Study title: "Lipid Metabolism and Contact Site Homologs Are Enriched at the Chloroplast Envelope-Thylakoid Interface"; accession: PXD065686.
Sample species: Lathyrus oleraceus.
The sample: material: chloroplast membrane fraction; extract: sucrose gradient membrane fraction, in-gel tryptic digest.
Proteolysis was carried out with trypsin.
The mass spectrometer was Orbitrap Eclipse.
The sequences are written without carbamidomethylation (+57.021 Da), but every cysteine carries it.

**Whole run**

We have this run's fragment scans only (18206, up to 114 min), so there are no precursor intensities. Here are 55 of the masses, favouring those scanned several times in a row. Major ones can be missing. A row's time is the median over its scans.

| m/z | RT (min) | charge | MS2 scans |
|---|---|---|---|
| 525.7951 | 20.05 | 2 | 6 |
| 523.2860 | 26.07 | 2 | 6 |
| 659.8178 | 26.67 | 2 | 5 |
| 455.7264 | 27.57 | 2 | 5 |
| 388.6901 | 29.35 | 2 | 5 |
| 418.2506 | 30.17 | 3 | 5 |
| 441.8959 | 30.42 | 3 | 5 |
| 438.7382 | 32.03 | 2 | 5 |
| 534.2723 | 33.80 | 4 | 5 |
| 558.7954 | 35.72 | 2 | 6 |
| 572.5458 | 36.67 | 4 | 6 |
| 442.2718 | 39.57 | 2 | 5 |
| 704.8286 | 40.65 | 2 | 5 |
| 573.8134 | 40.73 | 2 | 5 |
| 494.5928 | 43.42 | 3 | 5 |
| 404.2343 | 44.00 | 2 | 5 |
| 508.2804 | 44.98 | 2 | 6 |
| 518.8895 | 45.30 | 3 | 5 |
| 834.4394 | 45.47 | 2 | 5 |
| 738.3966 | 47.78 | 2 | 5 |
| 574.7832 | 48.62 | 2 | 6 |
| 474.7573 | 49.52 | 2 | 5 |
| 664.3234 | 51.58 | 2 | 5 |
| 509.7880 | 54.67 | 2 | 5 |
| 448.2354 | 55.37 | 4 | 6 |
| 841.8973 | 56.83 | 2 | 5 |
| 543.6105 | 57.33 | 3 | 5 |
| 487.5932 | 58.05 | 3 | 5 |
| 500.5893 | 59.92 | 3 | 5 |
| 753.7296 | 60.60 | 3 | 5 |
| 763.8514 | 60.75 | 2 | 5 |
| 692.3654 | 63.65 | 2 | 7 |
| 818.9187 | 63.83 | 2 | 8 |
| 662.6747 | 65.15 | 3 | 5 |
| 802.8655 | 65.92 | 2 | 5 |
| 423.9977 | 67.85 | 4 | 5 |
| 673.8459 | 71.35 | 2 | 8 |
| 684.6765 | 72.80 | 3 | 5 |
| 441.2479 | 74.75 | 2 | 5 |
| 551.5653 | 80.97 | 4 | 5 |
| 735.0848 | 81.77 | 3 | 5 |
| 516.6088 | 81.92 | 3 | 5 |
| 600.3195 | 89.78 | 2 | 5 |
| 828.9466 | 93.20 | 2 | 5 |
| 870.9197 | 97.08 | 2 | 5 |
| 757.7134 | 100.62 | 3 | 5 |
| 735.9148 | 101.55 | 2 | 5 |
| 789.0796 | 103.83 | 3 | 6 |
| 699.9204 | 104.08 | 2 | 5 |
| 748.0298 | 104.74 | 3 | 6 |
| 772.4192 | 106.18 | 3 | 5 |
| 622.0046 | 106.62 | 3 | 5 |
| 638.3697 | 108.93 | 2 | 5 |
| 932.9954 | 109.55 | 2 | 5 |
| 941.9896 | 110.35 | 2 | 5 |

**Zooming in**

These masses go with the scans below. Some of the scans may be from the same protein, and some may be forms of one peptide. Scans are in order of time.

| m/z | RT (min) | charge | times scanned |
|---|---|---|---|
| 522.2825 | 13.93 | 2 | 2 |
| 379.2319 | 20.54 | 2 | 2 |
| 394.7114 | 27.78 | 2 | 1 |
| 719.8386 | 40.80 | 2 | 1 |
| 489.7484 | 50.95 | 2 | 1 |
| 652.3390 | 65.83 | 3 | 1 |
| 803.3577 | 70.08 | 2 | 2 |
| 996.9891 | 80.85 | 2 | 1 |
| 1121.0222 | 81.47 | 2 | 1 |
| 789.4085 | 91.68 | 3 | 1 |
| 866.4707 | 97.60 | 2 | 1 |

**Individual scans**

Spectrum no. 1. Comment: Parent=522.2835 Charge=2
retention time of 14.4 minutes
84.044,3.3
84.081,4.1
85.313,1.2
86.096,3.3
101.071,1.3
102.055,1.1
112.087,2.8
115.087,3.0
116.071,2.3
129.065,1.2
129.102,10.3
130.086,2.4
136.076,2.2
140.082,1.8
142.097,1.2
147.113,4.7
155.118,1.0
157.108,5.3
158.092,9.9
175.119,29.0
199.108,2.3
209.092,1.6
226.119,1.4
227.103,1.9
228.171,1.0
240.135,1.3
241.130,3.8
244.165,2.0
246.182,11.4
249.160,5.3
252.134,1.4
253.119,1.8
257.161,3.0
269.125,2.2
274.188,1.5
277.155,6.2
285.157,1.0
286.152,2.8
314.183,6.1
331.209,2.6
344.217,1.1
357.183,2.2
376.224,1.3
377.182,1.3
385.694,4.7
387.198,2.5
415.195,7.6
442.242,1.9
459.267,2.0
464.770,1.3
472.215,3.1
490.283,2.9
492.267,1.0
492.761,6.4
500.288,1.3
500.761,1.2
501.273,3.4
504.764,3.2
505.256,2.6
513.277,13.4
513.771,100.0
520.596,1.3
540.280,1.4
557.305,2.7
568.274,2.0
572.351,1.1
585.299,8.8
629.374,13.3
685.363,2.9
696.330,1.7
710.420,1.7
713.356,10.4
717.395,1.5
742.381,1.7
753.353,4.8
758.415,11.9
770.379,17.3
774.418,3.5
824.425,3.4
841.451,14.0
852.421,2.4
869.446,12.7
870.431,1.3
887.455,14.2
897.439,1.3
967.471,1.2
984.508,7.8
Suggested sequence: REEGLQGVR
ID confidence: 99%
Source protein: ARC6 IMS domain-containing protein (KIW84_060142, A0A9D4W021)
Annotation: 84.044 is immonium E-H2O | 86.096 is immonium L/I | 101.071 is immonium Q | 102.055 is immonium E | 112.087 is immonium R-NH3 | 157.108 is y1-H2O | 158.092 is y1-NH3 | 175.119 is y1 | 257.161 is y2-NH3 | 269.125 is b2-NH3 | 274.188 is y2 | 285.157 is internal QGV | 286.152 is b2 | 314.183 is y3-NH3 | 331.209 is y3 | 357.183 is b6^2 | 377.182 is b7-NH3^2 | 385.694 is b7^2 | 387.198 is a3 | 415.195 is b3 | 442.242 is y4-NH3 | 459.267 is y4 | 472.215 is b4 | 513.277 is precursor-H2O^2 | 513.771 is precursor-NH3^2 | 557.305 is a5 | 568.274 is b5-NH3 | 572.351 is y5 | 585.299 is b5 | 629.374 is y6 | 685.363 is a6 | 696.330 is b6-NH3 | 713.356 is b6 | 742.381 is a7 | 753.353 is b7-NH3 | 758.415 is y7 | 770.379 is b7 | 841.451 is a8 | 852.421 is b8-NH3 | 869.446 is b8 | 870.431 is y8-NH3 | 887.455 is y8

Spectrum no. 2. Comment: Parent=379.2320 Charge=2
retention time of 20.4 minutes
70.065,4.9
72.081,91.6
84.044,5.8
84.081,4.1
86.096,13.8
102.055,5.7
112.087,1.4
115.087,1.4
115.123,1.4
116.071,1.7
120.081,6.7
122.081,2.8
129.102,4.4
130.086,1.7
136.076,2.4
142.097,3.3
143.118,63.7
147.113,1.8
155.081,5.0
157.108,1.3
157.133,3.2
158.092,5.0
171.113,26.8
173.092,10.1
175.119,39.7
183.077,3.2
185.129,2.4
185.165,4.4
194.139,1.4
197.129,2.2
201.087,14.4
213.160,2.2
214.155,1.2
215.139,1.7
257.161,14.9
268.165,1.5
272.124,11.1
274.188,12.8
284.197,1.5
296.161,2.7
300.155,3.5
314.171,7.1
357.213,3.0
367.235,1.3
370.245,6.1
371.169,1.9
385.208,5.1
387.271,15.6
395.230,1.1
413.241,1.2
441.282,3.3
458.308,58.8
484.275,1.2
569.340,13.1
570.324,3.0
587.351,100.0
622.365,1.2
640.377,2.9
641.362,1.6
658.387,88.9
Suggested sequence: VAEAIVR
ID confidence: 99%
Source protein: ARC6 IMS domain-containing protein (KIW84_060142, A0A9D4W021)
Annotation: 72.081 is immonium V | 84.044 is immonium E-H2O | 86.096 is immonium L/I | 102.055 is immonium E | 112.087 is immonium R-NH3 | 143.118 is a2 | 157.108 is y1-H2O | 157.133 is internal AI-CO | 158.092 is y1-NH3 | 171.113 is b2 | 173.092 is internal AE-CO | 175.119 is y1 | 183.077 is internal AE-H2O | 185.129 is internal AI | 185.165 is internal IV-CO | 201.087 is internal AE | 213.160 is internal IV | 257.161 is y2-NH3 | 272.124 is internal AEA | 274.188 is y2 | 284.197 is internal AIV | 296.161 is internal EAI-H2O | 300.155 is b3 | 314.171 is internal EAI | 370.245 is y3-NH3 | 385.208 is internal AEAI | 387.271 is y3 | 413.241 is internal EAIV | 441.282 is y4-NH3 | 458.308 is y4 | 484.275 is b5 | 569.340 is y5-H2O | 570.324 is y5-NH3 | 587.351 is y5 | 640.377 is y6-H2O | 641.362 is y6-NH3 | 658.387 is y6

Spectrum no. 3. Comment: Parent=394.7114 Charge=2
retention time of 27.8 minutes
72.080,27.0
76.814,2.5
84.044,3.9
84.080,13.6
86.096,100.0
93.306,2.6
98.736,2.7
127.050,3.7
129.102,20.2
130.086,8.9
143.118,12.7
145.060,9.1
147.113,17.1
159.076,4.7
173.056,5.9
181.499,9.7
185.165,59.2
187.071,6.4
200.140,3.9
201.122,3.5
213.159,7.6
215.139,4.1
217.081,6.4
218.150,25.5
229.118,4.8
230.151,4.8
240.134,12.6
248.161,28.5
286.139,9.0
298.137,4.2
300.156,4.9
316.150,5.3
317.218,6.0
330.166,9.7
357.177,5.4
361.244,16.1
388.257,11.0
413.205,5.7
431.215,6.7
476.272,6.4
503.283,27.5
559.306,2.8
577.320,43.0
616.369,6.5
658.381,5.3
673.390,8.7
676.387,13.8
Suggested sequence: DGINEIK
ID confidence: 25%
Other possibilities: DGLNEIK [25%]; LDGGLDAK [5%]; something unlisted [45%]
Source protein: isoamylase (KIW84_070604, A0A9D4ZS23), if the peptide is right
Annotation under the best match: 84.044 is immonium E-H2O | 84.080 is immonium K-NH3 | 86.096 is immonium L/I | 129.102 is y1-H2O | 130.086 is y1-NH3 | 145.060 is a2 | 147.113 is y1 | 173.056 is b2 | 286.139 is b3 | 357.177 is internal INE | 503.283 is y4 | 616.369 is y5 | 673.390 is y6

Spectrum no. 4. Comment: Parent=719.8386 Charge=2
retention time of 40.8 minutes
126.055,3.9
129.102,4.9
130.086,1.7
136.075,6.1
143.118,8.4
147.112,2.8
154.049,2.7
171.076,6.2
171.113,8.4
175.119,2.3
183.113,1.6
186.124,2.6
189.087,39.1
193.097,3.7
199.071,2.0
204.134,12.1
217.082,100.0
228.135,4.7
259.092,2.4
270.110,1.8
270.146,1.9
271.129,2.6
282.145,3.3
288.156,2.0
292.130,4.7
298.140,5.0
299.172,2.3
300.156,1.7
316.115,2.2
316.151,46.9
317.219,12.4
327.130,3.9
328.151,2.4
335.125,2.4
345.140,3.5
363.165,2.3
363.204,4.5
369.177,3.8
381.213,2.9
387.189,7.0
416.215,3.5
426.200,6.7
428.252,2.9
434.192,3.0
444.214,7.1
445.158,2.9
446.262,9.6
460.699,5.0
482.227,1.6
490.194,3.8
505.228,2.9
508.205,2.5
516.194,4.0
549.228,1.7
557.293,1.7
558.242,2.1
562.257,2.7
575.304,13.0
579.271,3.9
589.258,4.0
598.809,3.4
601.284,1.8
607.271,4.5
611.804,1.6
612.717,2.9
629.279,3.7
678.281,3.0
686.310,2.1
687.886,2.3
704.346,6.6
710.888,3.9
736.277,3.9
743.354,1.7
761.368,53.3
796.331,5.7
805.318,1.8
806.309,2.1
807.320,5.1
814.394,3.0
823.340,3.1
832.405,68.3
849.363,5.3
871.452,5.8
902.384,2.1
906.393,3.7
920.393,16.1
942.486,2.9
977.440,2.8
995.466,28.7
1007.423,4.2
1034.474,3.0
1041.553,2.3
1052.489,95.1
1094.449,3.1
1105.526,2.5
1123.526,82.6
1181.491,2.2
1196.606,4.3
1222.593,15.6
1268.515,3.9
Suggested sequence: SEVAGYAGEEELGK
ID confidence: 99%
Source protein: Malate dehydrogenase (KIW84_044187, A0A9D5AQ33)
Annotation: 129.102 is y1-H2O | 130.086 is y1-NH3 | 136.075 is immonium Y | 143.118 is internal VA-CO | 147.112 is y1 | 171.113 is internal VA | 186.124 is y2-H2O | 189.087 is a2 | 199.071 is b2-H2O | 204.134 is y2 | 217.082 is b2 | 228.135 is internal VAG | 259.092 is internal EE | 282.145 is internal EVA-H2O | 288.156 is a3 | 292.130 is internal AGY | 298.140 is b3-H2O | 300.156 is internal EVA | 316.115 is internal GEE | 316.151 is b3 | 317.219 is y3 | 363.165 is internal AGYA | 369.177 is b4-H2O | 387.189 is b4 | 416.215 is a5 | 426.200 is b5-H2O | 428.252 is y4-H2O | 444.214 is b5 | 445.158 is internal GEEE | 446.262 is y4 | 557.293 is y5-H2O | 575.304 is y5 | 589.258 is b6-H2O | 607.271 is b6 | 611.804 is y12^2 | 704.346 is y6 | 743.354 is y7-H2O | 761.368 is y7 | 814.394 is y8-H2O | 832.405 is y8 | 995.466 is y9 | 1034.474 is y10-H2O | 1052.489 is y10 | 1105.526 is y11-H2O | 1123.526 is y11 | 1222.593 is y12

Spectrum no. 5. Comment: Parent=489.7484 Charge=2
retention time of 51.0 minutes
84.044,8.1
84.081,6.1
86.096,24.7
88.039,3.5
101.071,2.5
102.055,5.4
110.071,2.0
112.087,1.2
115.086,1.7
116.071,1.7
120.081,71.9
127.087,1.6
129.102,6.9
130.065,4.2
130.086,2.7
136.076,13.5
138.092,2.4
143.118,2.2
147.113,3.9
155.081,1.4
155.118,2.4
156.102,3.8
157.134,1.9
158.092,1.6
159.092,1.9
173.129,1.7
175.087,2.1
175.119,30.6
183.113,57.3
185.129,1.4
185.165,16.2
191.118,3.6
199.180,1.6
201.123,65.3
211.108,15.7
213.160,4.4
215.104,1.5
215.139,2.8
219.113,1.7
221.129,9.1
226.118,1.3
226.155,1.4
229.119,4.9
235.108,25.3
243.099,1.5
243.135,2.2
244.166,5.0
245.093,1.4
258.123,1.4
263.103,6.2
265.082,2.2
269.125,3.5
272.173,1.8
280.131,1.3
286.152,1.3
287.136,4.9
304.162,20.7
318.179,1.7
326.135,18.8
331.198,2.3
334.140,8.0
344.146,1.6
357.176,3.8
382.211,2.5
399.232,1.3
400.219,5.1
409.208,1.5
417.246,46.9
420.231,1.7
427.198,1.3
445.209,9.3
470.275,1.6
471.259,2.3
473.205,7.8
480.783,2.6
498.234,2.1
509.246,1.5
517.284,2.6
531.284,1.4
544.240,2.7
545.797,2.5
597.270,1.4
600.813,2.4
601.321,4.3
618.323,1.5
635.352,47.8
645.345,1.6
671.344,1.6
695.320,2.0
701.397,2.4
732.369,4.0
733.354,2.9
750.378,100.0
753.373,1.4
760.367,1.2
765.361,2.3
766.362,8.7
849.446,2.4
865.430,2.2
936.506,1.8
Suggested sequence: EVDFALER
ID confidence: 99%
Source protein: ARC6 IMS domain-containing protein (KIW84_060142, A0A9D4W021)
Annotation: 84.044 is immonium E-H2O | 86.096 is immonium L/I | 88.039 is immonium D | 102.055 is a1 | 112.087 is immonium R-NH3 | 120.081 is immonium F | 157.134 is internal AL-CO | 158.092 is y1-NH3 | 175.119 is y1 | 185.129 is internal AL | 191.118 is internal FA-CO | 201.123 is a2 | 211.108 is b2-H2O | 215.104 is internal VD | 215.139 is internal LE-CO | 219.113 is internal FA | 229.119 is b2 | 235.108 is internal DF-CO | 243.135 is internal LE | 263.103 is internal DF | 286.152 is y2-H2O | 287.136 is y2-NH3 | 304.162 is y2 | 318.179 is y5^2 | 326.135 is b3-H2O | 334.140 is internal DFA | 344.146 is b3 | 399.232 is y3-H2O | 400.219 is y3-NH3 | 417.246 is y3 | 470.275 is y4-H2O | 471.259 is y4-NH3 | 473.205 is b4-H2O | 544.240 is b5-H2O | 618.323 is y5-NH3 | 635.352 is y5 | 732.369 is y6-H2O | 733.354 is y6-NH3 | 750.378 is y6 | 849.446 is y7

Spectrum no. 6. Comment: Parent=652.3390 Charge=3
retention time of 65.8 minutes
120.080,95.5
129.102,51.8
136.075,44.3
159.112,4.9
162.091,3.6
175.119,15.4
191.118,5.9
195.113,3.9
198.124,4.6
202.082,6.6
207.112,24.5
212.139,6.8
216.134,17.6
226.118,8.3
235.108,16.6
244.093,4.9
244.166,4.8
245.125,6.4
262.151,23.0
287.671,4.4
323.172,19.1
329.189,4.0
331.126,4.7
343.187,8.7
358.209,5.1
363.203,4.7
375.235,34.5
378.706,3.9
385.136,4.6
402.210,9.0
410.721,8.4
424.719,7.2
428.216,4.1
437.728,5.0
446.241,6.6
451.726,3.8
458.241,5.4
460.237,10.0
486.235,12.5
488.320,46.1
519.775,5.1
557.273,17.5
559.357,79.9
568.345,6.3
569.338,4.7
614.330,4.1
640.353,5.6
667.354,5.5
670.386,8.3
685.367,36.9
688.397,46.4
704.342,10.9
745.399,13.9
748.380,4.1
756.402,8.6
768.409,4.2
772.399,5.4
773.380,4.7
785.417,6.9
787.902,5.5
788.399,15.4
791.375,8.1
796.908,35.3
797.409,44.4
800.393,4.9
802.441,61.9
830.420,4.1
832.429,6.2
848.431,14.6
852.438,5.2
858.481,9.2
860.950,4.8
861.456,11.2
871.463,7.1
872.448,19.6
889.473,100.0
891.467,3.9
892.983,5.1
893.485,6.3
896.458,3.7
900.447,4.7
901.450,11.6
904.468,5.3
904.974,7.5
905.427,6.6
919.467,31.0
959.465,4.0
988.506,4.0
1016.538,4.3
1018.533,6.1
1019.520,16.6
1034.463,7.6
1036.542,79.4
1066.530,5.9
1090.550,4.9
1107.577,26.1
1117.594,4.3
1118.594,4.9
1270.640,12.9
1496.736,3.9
Suggested sequence: FSKPPQYAFSNEALISR
ID confidence: 99%
Source protein: ARC6 IMS domain-containing protein (KIW84_060142, A0A9D4W021)
Annotation: 120.080 is immonium F | 136.075 is immonium Y | 175.119 is y1 | 195.113 is internal PP | 198.124 is internal PQ-CO | 202.082 is internal SN | 207.112 is a2 | 216.134 is internal SK | 226.118 is internal PQ | 235.108 is b2 | 244.093 is internal NE | 245.125 is y2-NH3 | 262.151 is y2 | 323.172 is internal PPQ | 331.126 is internal SNE | 343.187 is b6^2 | 358.209 is y3-NH3 | 363.203 is b3 | 375.235 is y3 | 424.719 is b7^2 | 428.216 is internal NEAL | 451.726 is b8-NH3^2 | 460.237 is b8^2 | 486.235 is internal PPQY | 488.320 is y4 | 557.273 is internal PPQYA | 559.357 is y5 | 667.354 is b6-H2O | 670.386 is y6-H2O | 685.367 is b6 | 688.397 is y6 | 704.342 is internal PPQYAF | 748.380 is y13^2 | 785.417 is y7-NH3 | 787.902 is y14-H2O^2 | 788.399 is y14-NH3^2 | 796.908 is y14^2 | 797.409 is y14^2 isotope | 802.441 is y7 | 830.420 is b7-H2O | 848.431 is b7 | 852.438 is y15-NH3^2 | 860.950 is y15^2 | 871.463 is y8-H2O | 872.448 is y8-NH3 | 889.473 is y8 | 891.467 is a8 | 901.450 is b8-H2O | 904.468 is y16^2 | 904.974 is y16^2 isotope | 919.467 is b8 | 1018.533 is y9-H2O | 1019.520 is y9-NH3 | 1036.542 is y9 | 1066.530 is b9 | 1090.550 is y10-NH3 | 1107.577 is y10 | 1270.640 is y11

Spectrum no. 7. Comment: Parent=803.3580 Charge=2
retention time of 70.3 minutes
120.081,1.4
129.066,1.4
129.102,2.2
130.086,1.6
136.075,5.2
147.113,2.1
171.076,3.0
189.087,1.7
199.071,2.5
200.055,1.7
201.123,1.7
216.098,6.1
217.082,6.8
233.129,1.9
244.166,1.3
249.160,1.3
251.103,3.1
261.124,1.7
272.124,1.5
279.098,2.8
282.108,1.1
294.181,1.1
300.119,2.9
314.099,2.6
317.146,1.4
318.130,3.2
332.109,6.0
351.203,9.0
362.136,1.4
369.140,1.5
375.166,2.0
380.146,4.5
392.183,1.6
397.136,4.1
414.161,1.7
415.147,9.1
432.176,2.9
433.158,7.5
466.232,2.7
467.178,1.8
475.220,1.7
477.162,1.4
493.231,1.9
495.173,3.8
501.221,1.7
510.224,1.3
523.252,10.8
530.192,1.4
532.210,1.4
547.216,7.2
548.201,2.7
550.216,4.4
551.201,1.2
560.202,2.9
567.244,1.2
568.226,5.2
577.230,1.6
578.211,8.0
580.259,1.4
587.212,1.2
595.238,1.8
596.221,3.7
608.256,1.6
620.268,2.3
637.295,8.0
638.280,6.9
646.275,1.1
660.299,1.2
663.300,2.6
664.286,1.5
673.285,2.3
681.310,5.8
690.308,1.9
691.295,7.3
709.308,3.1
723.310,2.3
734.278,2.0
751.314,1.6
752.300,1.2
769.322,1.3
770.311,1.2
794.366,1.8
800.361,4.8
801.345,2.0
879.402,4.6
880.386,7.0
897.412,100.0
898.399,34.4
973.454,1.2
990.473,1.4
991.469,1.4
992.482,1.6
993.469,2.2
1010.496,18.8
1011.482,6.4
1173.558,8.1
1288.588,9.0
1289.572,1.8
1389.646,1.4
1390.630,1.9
Suggested sequence: no confident match

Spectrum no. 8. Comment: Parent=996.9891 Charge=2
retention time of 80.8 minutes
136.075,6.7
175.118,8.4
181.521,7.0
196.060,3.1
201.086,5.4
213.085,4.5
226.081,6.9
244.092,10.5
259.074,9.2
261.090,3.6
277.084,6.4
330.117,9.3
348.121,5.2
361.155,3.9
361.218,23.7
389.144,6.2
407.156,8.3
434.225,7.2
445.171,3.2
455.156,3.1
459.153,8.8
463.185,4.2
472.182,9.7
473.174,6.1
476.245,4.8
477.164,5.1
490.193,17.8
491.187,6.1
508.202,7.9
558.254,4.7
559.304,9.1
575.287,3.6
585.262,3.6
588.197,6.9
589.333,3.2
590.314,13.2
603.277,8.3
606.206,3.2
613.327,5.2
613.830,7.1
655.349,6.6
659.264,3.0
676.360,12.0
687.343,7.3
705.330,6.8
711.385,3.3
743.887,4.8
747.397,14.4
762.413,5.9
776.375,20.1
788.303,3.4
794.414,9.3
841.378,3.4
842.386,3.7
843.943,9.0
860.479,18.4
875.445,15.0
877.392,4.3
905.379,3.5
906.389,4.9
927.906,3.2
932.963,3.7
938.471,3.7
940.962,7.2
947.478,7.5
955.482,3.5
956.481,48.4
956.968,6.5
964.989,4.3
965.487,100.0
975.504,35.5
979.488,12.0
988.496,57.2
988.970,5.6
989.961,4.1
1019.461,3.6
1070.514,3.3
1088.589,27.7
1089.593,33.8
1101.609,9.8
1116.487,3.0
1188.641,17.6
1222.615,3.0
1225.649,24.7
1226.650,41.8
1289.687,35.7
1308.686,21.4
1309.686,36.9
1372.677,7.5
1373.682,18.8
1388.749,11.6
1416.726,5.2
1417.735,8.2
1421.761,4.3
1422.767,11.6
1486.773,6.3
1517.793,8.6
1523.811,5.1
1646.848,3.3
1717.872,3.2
Suggested sequence: ENYTIM[Oxidation]HLDLASLDSVR
ID confidence: 99%
Source protein: Protochlorophyllide reductase, chloroplastic (3PCR, Q01289)
Annotation: 136.075 is immonium Y | 175.118 is y1 | 226.081 is b2-H2O | 244.092 is b2 | 361.218 is y3 | 389.144 is b3-H2O | 407.156 is b3 | 476.245 is y4 | 490.193 is b4-H2O | 508.202 is b4 | 589.333 is y5 | 603.277 is b5-H2O | 613.327 is y11^2 | 613.830 is y11^2 isotope | 676.360 is y6 | 747.397 is y7 | 841.378 is b7-CH4SO | 842.386 is b7-CH4SO isotope | 860.479 is y8 | 875.445 is y15^2 | 905.379 is b7 | 964.989 is precursor-CH4SO^2 | 975.504 is y9 | 1088.589 is y10 | 1089.593 is y10 isotope | 1225.649 is y11 | 1308.686 is y12-CH4SO | 1372.677 is y12 | 1421.761 is y13-CH4SO

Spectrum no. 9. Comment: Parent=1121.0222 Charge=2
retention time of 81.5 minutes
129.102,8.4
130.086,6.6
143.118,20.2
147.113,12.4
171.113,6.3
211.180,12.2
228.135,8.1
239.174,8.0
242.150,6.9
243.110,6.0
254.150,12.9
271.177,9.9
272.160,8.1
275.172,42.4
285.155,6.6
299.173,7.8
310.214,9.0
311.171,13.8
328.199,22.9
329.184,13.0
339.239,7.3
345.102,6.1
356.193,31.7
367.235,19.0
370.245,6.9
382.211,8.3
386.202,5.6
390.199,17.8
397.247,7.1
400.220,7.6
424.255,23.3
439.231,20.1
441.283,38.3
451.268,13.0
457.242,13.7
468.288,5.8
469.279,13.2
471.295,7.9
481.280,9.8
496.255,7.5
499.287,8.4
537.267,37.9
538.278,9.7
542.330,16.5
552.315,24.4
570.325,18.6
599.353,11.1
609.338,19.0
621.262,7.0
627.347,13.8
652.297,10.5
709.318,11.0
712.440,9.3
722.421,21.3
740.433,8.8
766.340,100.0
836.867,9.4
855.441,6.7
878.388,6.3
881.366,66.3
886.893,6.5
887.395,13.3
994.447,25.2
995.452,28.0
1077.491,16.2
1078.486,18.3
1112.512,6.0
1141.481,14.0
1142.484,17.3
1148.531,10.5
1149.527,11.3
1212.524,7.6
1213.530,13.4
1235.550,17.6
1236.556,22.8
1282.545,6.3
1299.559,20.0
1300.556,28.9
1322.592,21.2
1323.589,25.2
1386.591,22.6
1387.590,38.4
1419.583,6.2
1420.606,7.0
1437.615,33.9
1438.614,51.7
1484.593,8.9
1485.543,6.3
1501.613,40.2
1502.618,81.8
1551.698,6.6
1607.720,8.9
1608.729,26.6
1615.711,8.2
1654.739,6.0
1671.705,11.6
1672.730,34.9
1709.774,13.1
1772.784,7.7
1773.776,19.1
Suggested sequence: GLAGGLTGLN[Deamidated]SSAM[Oxidation]IDGGDFDGAK
ID confidence: 95%
Source protein: Protochlorophyllide reductase, chloroplastic (3PCR, Q01289)
Annotation: 129.102 is y1-H2O | 130.086 is y1-NH3 | 143.118 is a2 | 147.113 is y1 | 171.113 is b2 | 228.135 is internal GGL | 242.150 is b3 | 254.150 is internal GLT-H2O | 271.177 is a4 | 272.160 is internal GLT | 275.172 is y3 | 299.173 is b4 | 328.199 is a5 | 329.184 is internal GGLT | 345.102 is internal DGGD | 356.193 is b5 | 390.199 is y4 | 441.283 is a6 | 451.268 is b6-H2O | 469.279 is b6 | 537.267 is y5 | 542.330 is a7 | 552.315 is b7-H2O | 570.325 is b7 | 599.353 is a8 | 609.338 is b8-H2O | 627.347 is b8 | 652.297 is y6 | 709.318 is y7 | 712.440 is a9 | 722.421 is b9-H2O | 740.433 is b9 | 766.340 is y8 | 881.366 is y9 | 886.893 is y18^2 | 887.395 is y18^2 isotope | 994.447 is y10 | 995.452 is y10 isotope | 1077.491 is y11-CH4SO | 1078.486 is y11-CH4SO isotope | 1112.512 is precursor-NH3^2 | 1141.481 is y11 | 1142.484 is y11 isotope | 1148.531 is y12-CH4SO | 1149.527 is y12-CH4SO isotope | 1212.524 is y12 | 1235.550 is y13-CH4SO | 1236.556 is y13-CH4SO isotope | 1299.559 is y13 | 1300.556 is y13 isotope | 1322.592 is y14-CH4SO | 1323.589 is y14-CH4SO isotope | 1386.591 is y14 | 1437.615 is y15-CH4SO | 1438.614 is y15-CH4SO isotope | 1484.593 is y15-NH3 | 1501.613 is y15 | 1607.720 is y17-CH4SO | 1671.705 is y17 | 1772.784 is y18

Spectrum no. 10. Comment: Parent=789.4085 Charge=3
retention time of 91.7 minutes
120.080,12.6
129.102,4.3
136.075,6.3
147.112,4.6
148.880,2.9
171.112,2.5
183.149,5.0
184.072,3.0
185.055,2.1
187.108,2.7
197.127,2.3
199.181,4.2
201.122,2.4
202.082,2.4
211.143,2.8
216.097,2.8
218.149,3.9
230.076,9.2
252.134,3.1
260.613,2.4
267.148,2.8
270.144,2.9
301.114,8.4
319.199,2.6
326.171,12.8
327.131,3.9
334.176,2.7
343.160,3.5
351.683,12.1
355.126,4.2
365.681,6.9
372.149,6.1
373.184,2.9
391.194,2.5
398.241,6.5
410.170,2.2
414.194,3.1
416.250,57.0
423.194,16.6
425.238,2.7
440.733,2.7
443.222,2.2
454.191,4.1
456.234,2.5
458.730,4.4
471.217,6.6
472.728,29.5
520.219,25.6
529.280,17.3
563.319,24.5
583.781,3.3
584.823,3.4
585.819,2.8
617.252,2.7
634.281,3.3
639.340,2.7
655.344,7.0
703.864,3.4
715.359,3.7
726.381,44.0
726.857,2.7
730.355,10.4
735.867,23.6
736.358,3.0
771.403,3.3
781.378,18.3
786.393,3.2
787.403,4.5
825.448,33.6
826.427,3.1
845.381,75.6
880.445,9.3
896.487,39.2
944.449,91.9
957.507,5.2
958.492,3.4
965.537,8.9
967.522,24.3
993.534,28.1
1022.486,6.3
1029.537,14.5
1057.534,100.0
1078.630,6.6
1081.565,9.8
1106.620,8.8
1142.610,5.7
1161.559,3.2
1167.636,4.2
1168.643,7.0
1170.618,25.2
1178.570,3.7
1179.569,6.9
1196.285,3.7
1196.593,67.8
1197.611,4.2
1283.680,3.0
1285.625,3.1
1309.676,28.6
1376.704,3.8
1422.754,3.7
Suggested sequence: RSEM[Oxidation]PLDVLIN[Deamidated]NAAVYFPTAK
ID confidence: 95%
Source protein: Protochlorophyllide reductase, chloroplastic (3PCR, Q01289)
Annotation: 120.080 is immonium F | 129.102 is y1-H2O | 136.075 is immonium Y | 147.112 is y1 | 171.112 is internal AV | 183.149 is internal PL-CO | 201.122 is y2-NH3 | 202.082 is internal N[Deamidated]N-CO | 211.143 is internal PL | 218.149 is y2 | 230.076 is internal N[Deamidated]N | 252.134 is internal PTA-H2O | 260.613 is b4^2 | 270.144 is internal PTA | 301.114 is internal N[Deamidated]NA | 319.199 is y3 | 326.171 is internal PLD | 334.176 is internal AVY | 343.160 is internal IN[Deamidated]N | 365.681 is b6^2 | 372.149 is internal N[Deamidated]NAA | 373.184 is b3 | 398.241 is y4-H2O | 416.250 is y4 | 423.194 is b7^2 | 425.238 is internal PLDV | 472.728 is b8^2 | 520.219 is b4 | 563.319 is y5 | 585.819 is b10^2 | 655.344 is y12^2 | 726.381 is y6 | 726.857 is b13-H2O^2 | 730.355 is b6 | 735.867 is b13^2 | 781.378 is b7-CH4SO | 825.448 is y7 | 845.381 is b7 | 896.487 is y8 | 944.449 is b8 | 967.522 is y9 | 993.534 is b9-CH4SO | 1029.537 is a9 | 1057.534 is b9 | 1081.565 is y10 | 1106.620 is b10-CH4SO | 1170.618 is b10 | 1179.569 is y11-NH3 | 1196.593 is y11 | 1309.676 is y12 | 1422.754 is y13

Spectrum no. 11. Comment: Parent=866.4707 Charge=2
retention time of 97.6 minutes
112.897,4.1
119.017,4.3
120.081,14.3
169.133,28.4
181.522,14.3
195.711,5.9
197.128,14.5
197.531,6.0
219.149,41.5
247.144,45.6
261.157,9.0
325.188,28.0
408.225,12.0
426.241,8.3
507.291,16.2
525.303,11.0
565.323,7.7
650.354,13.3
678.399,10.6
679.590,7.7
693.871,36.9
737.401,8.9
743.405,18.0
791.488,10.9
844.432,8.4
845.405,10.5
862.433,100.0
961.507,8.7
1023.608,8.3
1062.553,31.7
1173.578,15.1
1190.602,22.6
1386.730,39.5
Suggested sequence: FVVPVQTVPDFLENK
ID confidence: 99%
Source protein: FAD-binding domain-containing protein (KIW84_044010, A0A9D4XGN4)
Annotation: 120.081 is immonium F | 169.133 is internal VP-CO | 197.128 is internal VP | 219.149 is a2 | 247.144 is b2 | 261.157 is y2 | 325.188 is internal PVQ | 525.303 is internal PVQTV | 650.354 is y5 | 693.871 is y12^2 | 743.405 is y13^2 | 844.432 is y7-H2O | 845.405 is y7-NH3 | 862.433 is y7 | 961.507 is y8 | 1062.553 is y9 | 1173.578 is y10-NH3 | 1190.602 is y10 | 1386.730 is y12

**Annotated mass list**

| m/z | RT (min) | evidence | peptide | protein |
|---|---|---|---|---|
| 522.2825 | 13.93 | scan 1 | REEGLQGVR | ARC6 IMS domain-containing protein (A0A9D4W021) |
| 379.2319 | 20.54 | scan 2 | VAEAIVR | ARC6 IMS domain-containing protein (A0A9D4W021) |
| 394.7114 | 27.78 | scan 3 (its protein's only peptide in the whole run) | DGINEIK (only a guess) | isoamylase (A0A9D4ZS23), if the peptide is right (rests on one peptide) |
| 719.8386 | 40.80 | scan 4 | SEVAGYAGEEELGK | Malate dehydrogenase (A0A9D5AQ33) |
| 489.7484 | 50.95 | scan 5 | EVDFALER | ARC6 IMS domain-containing protein (A0A9D4W021) |
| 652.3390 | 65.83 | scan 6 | FSKPPQYAFSNEALISR | ARC6 IMS domain-containing protein (A0A9D4W021) |
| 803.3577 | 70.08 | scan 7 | unassigned | - |
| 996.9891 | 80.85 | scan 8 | ENYTIM[Oxidation]HLDLASLDSVR | 3PCR |
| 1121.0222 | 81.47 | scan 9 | GLAGGLTGLN[Deamidated]SSAM[Oxidation]IDGGDFDGAK | 3PCR |
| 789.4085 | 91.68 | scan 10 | RSEM[Oxidation]PLDVLIN[Deamidated]NAAVYFPTAK | 3PCR |
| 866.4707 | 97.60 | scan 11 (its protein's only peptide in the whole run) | FVVPVQTVPDFLENK | FAD-binding domain-containing protein (A0A9D4XGN4) (rests on one peptide) |

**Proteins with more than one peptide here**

- Scans 1, 2, 5 and 6: 4 peptides of ARC6 IMS domain-containing protein (KIW84_060142, A0A9D4W021). These scans cover residues 114-130, 289-297, 405-412 and 671-677 of its 794 residues.
- Scans 8, 9 and 10: 3 peptides of Protochlorophyllide reductase, chloroplastic (3PCR, Q01289). These scans cover residues 136-152, 160-180 and 249-272 of its 399 residues.